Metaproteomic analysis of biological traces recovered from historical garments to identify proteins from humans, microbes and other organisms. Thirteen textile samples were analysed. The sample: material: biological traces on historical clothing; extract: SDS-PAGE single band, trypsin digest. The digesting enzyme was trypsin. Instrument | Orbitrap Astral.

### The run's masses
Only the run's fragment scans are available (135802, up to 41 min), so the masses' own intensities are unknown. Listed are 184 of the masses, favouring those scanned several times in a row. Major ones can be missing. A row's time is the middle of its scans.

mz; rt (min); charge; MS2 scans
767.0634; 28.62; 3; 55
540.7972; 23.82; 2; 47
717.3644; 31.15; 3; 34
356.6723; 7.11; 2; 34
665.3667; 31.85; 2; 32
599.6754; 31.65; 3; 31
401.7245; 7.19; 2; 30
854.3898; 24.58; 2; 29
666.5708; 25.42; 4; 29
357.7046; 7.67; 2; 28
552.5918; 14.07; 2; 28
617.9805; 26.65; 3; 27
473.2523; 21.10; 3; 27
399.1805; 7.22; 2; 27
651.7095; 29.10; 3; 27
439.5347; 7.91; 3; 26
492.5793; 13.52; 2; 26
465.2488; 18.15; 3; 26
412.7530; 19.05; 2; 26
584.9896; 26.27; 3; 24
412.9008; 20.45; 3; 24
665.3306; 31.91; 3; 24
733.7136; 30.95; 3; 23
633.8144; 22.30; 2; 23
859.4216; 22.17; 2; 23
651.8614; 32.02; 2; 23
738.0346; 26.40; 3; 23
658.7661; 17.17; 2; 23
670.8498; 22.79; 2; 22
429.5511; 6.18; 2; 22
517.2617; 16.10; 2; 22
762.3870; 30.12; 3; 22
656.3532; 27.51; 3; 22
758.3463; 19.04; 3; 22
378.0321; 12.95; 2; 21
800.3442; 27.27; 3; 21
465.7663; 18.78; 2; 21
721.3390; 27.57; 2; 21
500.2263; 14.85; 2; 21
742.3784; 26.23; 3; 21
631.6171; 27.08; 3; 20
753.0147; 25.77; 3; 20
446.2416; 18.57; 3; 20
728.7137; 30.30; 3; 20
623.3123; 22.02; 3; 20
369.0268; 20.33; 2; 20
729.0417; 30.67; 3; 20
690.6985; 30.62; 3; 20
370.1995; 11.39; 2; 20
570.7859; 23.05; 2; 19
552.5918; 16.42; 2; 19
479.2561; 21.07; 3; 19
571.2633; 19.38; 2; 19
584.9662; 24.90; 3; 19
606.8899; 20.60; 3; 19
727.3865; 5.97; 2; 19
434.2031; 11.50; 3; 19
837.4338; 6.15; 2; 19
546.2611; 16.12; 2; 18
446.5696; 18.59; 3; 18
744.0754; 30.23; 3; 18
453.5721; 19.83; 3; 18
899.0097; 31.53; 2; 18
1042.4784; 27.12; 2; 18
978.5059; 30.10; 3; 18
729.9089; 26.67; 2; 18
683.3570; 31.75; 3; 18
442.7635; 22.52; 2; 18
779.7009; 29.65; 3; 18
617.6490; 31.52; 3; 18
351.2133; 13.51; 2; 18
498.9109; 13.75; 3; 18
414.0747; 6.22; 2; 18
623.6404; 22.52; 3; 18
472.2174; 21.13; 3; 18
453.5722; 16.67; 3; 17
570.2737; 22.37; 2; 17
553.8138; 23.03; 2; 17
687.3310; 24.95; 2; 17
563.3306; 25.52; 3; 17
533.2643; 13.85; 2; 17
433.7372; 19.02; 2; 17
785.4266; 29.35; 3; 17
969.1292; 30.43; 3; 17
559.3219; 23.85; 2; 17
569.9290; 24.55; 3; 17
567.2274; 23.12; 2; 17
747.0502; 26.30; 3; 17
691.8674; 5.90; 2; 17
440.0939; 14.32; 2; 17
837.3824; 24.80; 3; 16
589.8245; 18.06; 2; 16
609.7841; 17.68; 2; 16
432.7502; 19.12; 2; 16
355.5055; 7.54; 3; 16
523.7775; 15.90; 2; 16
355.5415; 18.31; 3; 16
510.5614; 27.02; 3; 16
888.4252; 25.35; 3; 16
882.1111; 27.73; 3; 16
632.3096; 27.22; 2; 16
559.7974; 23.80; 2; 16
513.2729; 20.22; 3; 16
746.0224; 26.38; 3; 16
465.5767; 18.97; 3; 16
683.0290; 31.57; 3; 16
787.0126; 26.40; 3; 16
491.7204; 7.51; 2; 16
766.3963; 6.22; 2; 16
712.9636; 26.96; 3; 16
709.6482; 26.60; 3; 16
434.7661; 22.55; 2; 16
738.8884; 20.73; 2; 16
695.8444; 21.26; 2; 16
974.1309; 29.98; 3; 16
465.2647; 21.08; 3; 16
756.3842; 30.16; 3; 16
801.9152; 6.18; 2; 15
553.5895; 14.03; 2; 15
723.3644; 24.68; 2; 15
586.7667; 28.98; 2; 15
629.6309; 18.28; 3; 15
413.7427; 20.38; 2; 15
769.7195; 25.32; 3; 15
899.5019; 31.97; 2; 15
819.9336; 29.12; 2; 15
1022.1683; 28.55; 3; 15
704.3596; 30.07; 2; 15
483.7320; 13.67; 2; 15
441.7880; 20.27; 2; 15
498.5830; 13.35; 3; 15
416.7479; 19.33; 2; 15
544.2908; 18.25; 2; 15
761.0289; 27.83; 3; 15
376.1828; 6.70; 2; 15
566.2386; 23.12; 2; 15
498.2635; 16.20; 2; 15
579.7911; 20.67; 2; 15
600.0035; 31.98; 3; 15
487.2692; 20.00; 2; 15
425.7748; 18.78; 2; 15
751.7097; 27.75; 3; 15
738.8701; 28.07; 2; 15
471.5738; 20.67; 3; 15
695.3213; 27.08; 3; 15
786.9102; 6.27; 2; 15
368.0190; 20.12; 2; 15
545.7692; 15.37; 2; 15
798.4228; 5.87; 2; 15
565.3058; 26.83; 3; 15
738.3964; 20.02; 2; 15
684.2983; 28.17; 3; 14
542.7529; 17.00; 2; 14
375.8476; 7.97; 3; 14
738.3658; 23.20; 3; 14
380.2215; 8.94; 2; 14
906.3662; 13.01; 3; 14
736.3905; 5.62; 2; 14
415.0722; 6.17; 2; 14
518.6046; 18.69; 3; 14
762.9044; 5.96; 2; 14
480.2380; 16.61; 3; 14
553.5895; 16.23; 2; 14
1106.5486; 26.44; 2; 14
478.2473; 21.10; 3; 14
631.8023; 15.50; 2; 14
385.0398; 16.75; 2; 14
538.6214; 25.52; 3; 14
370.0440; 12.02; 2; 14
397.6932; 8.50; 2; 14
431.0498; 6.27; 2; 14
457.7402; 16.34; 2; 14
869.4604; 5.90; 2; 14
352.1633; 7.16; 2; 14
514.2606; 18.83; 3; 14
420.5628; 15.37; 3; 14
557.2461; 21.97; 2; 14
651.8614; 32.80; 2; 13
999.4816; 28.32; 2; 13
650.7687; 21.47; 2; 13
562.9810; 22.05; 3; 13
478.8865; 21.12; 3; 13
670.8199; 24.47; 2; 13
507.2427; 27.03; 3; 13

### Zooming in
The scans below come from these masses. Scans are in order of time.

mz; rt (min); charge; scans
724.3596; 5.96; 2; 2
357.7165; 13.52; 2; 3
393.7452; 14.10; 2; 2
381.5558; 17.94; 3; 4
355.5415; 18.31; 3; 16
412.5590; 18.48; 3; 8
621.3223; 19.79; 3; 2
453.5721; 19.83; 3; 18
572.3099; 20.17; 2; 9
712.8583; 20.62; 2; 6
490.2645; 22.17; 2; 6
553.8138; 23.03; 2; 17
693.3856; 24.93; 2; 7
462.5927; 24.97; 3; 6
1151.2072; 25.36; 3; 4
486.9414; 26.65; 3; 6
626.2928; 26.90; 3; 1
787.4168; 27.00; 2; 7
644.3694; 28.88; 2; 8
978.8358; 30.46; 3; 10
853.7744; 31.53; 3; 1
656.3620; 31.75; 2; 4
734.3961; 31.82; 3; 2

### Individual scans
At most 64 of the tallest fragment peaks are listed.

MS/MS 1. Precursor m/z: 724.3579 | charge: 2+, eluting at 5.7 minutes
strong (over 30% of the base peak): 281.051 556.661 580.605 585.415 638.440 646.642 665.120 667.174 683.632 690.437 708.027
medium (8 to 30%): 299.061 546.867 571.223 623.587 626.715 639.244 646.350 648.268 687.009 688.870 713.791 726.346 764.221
First choice: no confident match

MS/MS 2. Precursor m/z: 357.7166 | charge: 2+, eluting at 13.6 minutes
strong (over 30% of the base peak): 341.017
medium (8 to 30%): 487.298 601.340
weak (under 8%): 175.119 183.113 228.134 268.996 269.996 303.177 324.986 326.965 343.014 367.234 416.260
First choice: LNALAGR (95%)
Peak identities: 601.340 is y6, 487.298 is y5, 303.177 is y3, 416.260 is y4, 175.119 is y1, 228.134 is b2

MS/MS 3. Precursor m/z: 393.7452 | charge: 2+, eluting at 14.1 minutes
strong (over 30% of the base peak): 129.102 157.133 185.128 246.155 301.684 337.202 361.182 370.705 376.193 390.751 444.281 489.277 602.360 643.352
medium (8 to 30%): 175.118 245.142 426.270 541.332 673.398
First choice: LALKDAR (99%)
Peak identities: 602.360 is y5, 246.155 is y2, 157.133 is a2, 489.277 is y4, 361.182 is y3, 185.128 is b2, 301.684 is y5++, 337.202 is y6++, 245.142 is y4++, 673.398 is y6, 541.332 is b5, 175.118 is y1

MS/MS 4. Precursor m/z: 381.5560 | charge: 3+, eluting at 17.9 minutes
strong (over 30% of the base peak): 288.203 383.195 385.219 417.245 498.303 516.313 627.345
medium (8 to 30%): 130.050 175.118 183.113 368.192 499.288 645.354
First choice: KQQLEVELR (98%)
Peak identities: 516.313 is y4, 417.245 is y3, 288.203 is y2, 627.345 is b5, 385.219 is b3, 498.303 is b4, 175.118 is y1, 645.354 is y5, 368.192 is b3-NH3, 499.288 is y4-NH3

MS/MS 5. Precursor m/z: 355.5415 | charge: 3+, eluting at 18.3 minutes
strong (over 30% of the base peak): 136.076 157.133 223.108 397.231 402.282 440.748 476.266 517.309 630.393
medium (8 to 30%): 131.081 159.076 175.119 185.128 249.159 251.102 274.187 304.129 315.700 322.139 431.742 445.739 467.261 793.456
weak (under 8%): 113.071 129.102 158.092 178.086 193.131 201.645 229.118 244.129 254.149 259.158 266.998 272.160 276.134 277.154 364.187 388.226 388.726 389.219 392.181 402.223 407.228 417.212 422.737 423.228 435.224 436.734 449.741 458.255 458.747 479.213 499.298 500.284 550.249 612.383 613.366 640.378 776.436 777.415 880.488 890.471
First choice: LASYLDKVR (99%)
Peak identities: 476.266 is y8++, 440.748 is y7++, 630.393 is y5, 517.309 is y4, 223.108 is int SY-CO, 136.076 is immonium Y, 397.231 is y6++, 157.133 is a2, 402.282 is y3, 793.456 is y6, 315.700 is y5++, 467.261 is y8-H2O++, 251.102 is int SY, 304.129 is int ASY-H2O, 175.119 is y1, 185.128 is b2, 159.076 is int AS, 131.081 is int AS-CO, 274.187 is y2, 249.159 is int YL-CO, 322.139 is int ASY, 431.742 is y7-H2O++, 880.488 is y7, 277.154 is int YL, 613.366 is y5-NH3, 193.131 is y3-NH3++, 407.228 is a4, 392.181 is int YLD, 435.224 is b4, 364.187 is int SYL, 500.284 is y4-NH3, 201.645 is y3++, 417.212 is b4-H2O, 612.383 is y5-H2O, 244.129 is int DK, 229.118 is int LD, 254.149 is b3-H2O, 272.160 is b3, 479.213 is int SYLD, 776.436 is y6-NH3, 499.298 is y4-H2O, 259.158 is y4++, 158.092 is y1-NH3, 388.226 is y6-H2O++

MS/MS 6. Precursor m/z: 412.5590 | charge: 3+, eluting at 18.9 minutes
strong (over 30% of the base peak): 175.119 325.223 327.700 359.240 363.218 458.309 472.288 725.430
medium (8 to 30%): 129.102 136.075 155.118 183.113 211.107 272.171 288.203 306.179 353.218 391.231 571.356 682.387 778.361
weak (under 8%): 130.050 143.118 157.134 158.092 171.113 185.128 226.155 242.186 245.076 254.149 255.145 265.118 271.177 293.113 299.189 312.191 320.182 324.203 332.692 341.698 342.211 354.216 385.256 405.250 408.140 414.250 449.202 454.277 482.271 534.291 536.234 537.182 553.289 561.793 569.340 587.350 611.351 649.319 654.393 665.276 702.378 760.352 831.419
First choice: YKIEDDLLAR (85%); else YKIEDDLALR (10%)
Two adjacent residues could be the other way round.
Peak identities for the leading candidate: 359.240 is y3, 175.119 is y1, 136.075 is immonium Y, 649.319 is b5, 569.340 is y5-H2O, 342.211 is y3-NH3, 587.350 is y5, 158.092 is y1-NH3, 702.378 is y6, 534.291 is b4, 831.419 is y7, 405.250 is b3

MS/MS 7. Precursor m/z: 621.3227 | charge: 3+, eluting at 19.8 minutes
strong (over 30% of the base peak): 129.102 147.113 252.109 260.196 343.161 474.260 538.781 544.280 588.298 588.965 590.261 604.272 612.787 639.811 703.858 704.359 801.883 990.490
First choice: VDQLKSDQ[+0.9840]SRLDSELK (85%)
Peak identities: 588.298 is y15+++, 129.102 is y1-H2O, 260.196 is y2, 147.113 is y1, 639.811 is y11++, 801.883 is b14++, 703.858 is y12++, 343.161 is b3, 474.260 is y8++, 538.781 is y9++

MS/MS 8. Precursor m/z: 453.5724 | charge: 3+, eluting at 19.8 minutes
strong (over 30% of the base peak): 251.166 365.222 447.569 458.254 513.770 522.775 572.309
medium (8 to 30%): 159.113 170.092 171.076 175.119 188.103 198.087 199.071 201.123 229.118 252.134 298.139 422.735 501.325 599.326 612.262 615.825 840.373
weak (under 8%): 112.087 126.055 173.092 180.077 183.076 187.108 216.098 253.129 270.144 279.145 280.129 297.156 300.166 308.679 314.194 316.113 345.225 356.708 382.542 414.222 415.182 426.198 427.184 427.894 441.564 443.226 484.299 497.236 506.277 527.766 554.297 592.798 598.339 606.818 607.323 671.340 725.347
First choice: QSVEKDLAANQR (75%)
Peak identities: 447.569 is p-H2O+++, 522.775 is y9++, 458.254 is y8++, 513.770 is y9-H2O++, 572.309 is b5, 615.825 is y11++, 175.119 is y1, 198.087 is b2-H2O, 229.118 is int VE, 199.071 is b2-NH3, 298.139 is b3-NH3, 159.113 is int SV-CO, 188.103 is a2, 201.123 is int VE-CO, 216.098 is b2, 426.198 is b4-H2O, 112.087 is immonium R-NH3, 427.184 is b4-NH3, 297.156 is b3-H2O, 554.297 is b5-H2O, 607.323 is y11-H2O++ M+1, 187.108 is int SV, 606.818 is y11-H2O++, 592.798 is b11++

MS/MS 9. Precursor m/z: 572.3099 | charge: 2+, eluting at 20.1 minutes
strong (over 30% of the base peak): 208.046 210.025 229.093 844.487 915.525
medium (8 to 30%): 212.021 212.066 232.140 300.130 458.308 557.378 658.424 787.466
First choice: NNAGETVLLGR (99%)
Peak identities: 844.487 is y8, 229.093 is b2, 915.525 is y9, 658.424 is y6, 458.308 is y4, 300.130 is b3, 232.140 is y2, 212.066 is b2-NH3, 787.466 is y7, 557.378 is y5

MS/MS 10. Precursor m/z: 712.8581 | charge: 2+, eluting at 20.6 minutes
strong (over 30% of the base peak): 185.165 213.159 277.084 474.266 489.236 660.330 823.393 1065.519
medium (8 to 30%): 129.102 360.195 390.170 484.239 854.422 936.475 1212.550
First choice: IVM[+15.9949]ELYADTTPR (99%)
Peak identities: 823.393 is y7, 660.330 is y6, 489.236 is b4, 185.165 is a2, 474.266 is y4, 213.159 is b2, 1065.519 is y9, 277.084 is int M[+15.9949]E, 936.475 is y8, 360.195 is b3, 390.170 is int M[+15.9949]EL, 1212.550 is y10

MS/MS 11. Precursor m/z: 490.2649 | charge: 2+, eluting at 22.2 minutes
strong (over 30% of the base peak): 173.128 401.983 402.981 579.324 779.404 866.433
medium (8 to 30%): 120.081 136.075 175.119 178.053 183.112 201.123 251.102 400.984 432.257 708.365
First choice: LSAEFGSLR (85%)
Peak identities: 866.433 is y8, 579.324 is y5, 779.404 is y7, 173.128 is a2, 432.257 is y4, 708.365 is y6, 183.112 is b2-H2O, 175.119 is y1, 201.123 is b2, 120.081 is immonium F

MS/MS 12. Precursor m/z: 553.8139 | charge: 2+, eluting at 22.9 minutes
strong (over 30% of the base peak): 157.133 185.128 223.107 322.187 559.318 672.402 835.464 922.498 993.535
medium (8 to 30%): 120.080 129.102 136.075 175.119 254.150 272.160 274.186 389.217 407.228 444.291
Relative to scan 5, this peptide measures about 42.01 Da heavier. Shared peaks include that scan's b2, b3, y1 and y2. Shifted by that mass: scan 5's y3 to 444.291, y4 to 559.318, y5 to 672.402, y6 to 835.464, y7 to 922.498.
First choice: LASYLDK[+42.0106]VR (99%)
Peak identities: 922.498 is y7, 157.133 is a2, 672.402 is y5, 559.318 is y4, 185.128 is b2, 835.464 is y6, 993.535 is y8, 272.160 is b3, 444.291 is y3, 136.075 is immonium Y, 175.119 is y1, 254.150 is b3-H2O, 274.186 is y2

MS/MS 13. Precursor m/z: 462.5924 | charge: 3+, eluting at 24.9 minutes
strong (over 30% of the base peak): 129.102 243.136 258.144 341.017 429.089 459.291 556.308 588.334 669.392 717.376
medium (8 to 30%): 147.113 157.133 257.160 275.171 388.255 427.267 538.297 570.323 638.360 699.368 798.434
First choice: NKLAELEEALQK (99%)
Peak identities: 556.308 is b5, 588.334 is y5, 717.376 is y6, 669.392 is b6, 243.136 is int EL, 459.291 is y4, 258.144 is y2-NH3, 129.102 is y1-H2O, 147.113 is y1, 388.255 is y3, 275.171 is y2, 699.368 is y6-H2O, 570.323 is y5-H2O, 427.267 is b4, 798.434 is b7, 257.160 is y2-H2O, 538.297 is b5-H2O

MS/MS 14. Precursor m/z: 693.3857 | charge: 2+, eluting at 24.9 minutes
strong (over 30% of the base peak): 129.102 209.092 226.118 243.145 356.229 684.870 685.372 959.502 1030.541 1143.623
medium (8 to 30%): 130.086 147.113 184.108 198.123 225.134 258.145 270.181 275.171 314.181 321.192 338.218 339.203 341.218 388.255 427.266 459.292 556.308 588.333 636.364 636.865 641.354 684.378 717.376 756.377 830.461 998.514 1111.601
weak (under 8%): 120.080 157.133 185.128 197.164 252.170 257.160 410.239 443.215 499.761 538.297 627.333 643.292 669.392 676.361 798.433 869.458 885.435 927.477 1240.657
Same neutral mass as scan 13, at another charge and at about the same time. Recurring here: scan 13's b6, b7, y1, y2, y3, y4, y5 and y6.
First choice: NKLAELEEALQK (99%)
Peak identities: 243.145 is b2, 1030.541 is y9, 129.102 is y1-H2O, 356.229 is b3, 226.118 is b2-NH3, 1143.623 is y10, 685.372 is p-NH3++ M+1, 959.502 is y8, 684.870 is p-NH3++, 338.218 is b3-H2O, 427.266 is b4, 830.461 is y7, 459.292 is y4, 717.376 is y6, 275.171 is y2, 339.203 is b3-NH3, 147.113 is y1, 258.145 is y2-NH3, 636.865 is y11++ M+1, 636.364 is y11++, 588.333 is y5, 388.255 is y3, 225.134 is b2-H2O, 556.308 is b5, 998.514 is b9, 684.378 is p-H2O++, 130.086 is y1-NH3, 1111.601 is b10, 927.477 is b8, 257.160 is y2-H2O, 669.392 is b6, 185.128 is int LA, 499.761 is b9++, 798.433 is b7, 443.215 is int AELE, 538.297 is b5-H2O, 410.239 is b4-NH3, 157.133 is int LA-CO

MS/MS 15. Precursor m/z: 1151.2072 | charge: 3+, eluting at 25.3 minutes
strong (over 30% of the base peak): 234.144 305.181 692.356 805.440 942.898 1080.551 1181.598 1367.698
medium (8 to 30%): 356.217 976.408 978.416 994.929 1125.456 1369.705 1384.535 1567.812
First choice: LLEGEEC[+47.9847]RM[+15.9949]SGDLSSNVTVSVTSSTISSNVASK (35%)
Peak identities: 1181.598 is y12, 1367.698 is y14, 692.356 is y7, 305.181 is y3, 942.898 is b17++, 805.440 is y8, 234.144 is y2, 1080.551 is y11, 1125.456 is b9, 1567.812 is y16, 356.217 is b3, 1384.535 is b12, 978.416 is b8

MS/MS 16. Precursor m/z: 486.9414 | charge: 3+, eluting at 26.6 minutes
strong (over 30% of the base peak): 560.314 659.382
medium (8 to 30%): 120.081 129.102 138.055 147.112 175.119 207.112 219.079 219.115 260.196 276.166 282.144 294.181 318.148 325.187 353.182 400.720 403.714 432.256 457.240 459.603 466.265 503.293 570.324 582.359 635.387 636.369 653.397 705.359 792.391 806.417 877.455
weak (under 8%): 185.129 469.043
First choice: QGLALVAM[+15.9949]VGAGVTR (99%)
Peak identities: 560.314 is y6, 659.382 is y7, 503.293 is y5, 432.256 is y4, 653.397 is b7, 582.359 is b6, 877.455 is y9, 353.182 is b4-NH3, 466.265 is b5-NH3, 635.387 is b7-H2O, 318.148 is int VAM[+15.9949], 636.369 is b7-NH3, 175.119 is y1, 219.079 is int AM[+15.9949], 403.714 is y8++, 806.417 is y8, 276.166 is y2, 282.144 is b3-NH3, 185.129 is int LA

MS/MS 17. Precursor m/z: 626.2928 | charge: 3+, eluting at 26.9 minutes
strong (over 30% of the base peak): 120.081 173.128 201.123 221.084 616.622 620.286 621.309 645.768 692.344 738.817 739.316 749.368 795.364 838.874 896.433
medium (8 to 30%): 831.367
First choice: no confident match

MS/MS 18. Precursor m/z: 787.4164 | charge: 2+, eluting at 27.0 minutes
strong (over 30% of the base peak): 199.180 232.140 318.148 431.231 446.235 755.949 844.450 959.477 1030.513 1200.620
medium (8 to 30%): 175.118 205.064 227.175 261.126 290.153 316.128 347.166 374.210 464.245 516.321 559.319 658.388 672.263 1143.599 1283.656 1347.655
First choice: LIM[+15.9949]GLADGEVLVDGR (99%)
Peak identities: 1030.513 is y10, 844.450 is y8, 232.140 is y2, 1200.620 is y12, 199.180 is a2, 959.477 is y9, 318.148 is int IM[+15.9949]G, 431.231 is b4, 446.235 is y4, 227.175 is b2, 347.166 is y3, 559.319 is y5, 205.064 is int M[+15.9949]G, 374.210 is b3, 1347.655 is y13, 1283.656 is y13-CH4SO, 175.118 is y1, 658.388 is y6, 1143.599 is y11, 261.126 is int IM[+15.9949]

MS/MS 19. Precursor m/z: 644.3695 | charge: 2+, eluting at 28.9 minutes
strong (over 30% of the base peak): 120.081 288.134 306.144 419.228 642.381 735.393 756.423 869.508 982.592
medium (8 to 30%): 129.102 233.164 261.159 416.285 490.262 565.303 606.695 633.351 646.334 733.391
First choice: not identified

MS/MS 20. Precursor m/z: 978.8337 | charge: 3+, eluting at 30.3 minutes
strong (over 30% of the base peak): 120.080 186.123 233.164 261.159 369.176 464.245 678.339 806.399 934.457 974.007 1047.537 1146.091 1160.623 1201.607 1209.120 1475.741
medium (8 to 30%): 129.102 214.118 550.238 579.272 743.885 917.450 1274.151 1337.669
First choice: FLEQQ[+0.9840]NQVLQ[+0.9840]TKWELLQQVDTSTR (30%); else FLEQQNQ[+0.9840]VLQ[+0.9840]TKWELLQQVDTSTR (25%); else FLEQQN[+0.9840]QVLQ[+0.9840]TKWELLQQVDTSTR (25%)
Localization is not certain.
Peak identities for the leading candidate: 233.164 is a2, 261.159 is b2, 120.080 is immonium F, 464.245 is y4, 678.339 is y6, 934.457 is y8, 806.399 is y7, 1160.623 is y10, 1475.741 is y12, 974.007 is y16++, 1047.537 is y9, 1209.120 is y20++, 579.272 is y5, 1337.669 is y22++

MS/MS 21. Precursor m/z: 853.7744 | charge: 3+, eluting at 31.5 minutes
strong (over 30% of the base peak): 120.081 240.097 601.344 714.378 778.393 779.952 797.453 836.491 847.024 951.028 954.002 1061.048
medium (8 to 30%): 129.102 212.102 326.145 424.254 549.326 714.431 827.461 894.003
First choice: unknown

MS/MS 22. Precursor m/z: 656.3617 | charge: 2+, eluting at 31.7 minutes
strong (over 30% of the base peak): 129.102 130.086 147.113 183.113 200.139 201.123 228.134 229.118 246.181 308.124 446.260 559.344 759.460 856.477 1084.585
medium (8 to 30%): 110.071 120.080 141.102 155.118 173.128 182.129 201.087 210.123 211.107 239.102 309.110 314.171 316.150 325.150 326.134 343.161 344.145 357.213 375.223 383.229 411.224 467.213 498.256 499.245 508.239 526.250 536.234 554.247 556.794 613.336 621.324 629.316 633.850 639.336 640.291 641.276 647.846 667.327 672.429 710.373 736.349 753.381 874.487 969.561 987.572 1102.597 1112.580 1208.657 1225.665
First choice: NLD[-18.0106]LDSIIAEVK (65%); else NLDLD[-18.0106]SIIAEVK (20%)
Localization is not certain.
Peak identities for the leading candidate: 200.139 is a2, 201.123 is int SI, 246.181 is y2, 559.344 is y5, 446.260 is y4, 147.113 is y1, 1084.585 is y10, 759.460 is y7, 229.118 is int LD, 130.086 is y1-NH3, 129.102 is y1-H2O, 183.113 is int SI-H2O, 308.124 is b3-NH3, 856.477 is y8-H2O, 228.134 is b2, 874.487 is y8, 326.134 is int D[-18.0106]LD, 987.572 is y9, 672.429 is y6, 325.150 is b3, 357.213 is y3-H2O, 375.223 is y3, 314.171 is int IAE, 536.234 is b5-NH3, 173.128 is int SI-CO, 210.123 is b2-H2O, 736.349 is b7-NH3, 211.107 is b2-NH3, 969.561 is y9-H2O, 753.381 is b7, 640.291 is b6, 316.150 is int LDS, 201.087 is int AE, 647.846 is p-NH3++

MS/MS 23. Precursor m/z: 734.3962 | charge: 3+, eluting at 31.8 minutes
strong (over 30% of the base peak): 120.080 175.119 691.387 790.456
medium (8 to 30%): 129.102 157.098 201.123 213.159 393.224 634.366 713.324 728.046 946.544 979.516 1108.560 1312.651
First choice: VLLIHGSSGDEFGVVGQLFAR (99%)
Peak identities: 691.387 is y6, 120.080 is immonium F, 790.456 is y7, 175.119 is y1, 1108.560 is b11, 1312.651 is b13, 946.544 is y9, 393.224 is y3, 213.159 is b2, 129.102 is int GV-CO, 979.516 is b10, 634.366 is y5, 157.098 is int GV

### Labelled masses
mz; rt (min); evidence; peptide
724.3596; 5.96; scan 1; unassigned
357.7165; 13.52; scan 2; LNALAGR
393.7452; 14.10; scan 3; LALKDAR
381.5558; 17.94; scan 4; KQQLEVELR
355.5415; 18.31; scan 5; LASYLDKVR
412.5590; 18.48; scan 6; YKIEDDLLAR
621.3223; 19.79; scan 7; VDQLKSDQ[+0.9840]SRLDSELK
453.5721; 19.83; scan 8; QSVEKDLAANQR (uncertain)
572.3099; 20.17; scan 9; NNAGETVLLGR
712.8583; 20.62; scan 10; IVM[+15.9949]ELYADTTPR
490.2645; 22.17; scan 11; LSAEFGSLR
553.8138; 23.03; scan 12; LASYLDK[+42.0106]VR
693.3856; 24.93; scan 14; NKLAELEEALQK
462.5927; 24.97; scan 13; NKLAELEEALQK
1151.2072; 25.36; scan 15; LLEGEEC[+47.9847]RM[+15.9949]SGDLSSNVTVSVTSSTISSNVASK (only a guess)
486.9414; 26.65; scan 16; QGLALVAM[+15.9949]VGAGVTR
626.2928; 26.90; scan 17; unassigned
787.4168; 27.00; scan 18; LIM[+15.9949]GLADGEVLVDGR
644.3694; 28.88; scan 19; unassigned
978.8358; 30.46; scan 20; FLEQQ[+0.9840]NQVLQ[+0.9840]TKWELLQQVDTSTR (only a guess)
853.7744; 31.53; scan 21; unassigned
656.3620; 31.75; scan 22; NLD[-18.0106]LDSIIAEVK (site uncertain)
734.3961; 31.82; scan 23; VLLIHGSSGDEFGVVGQLFAR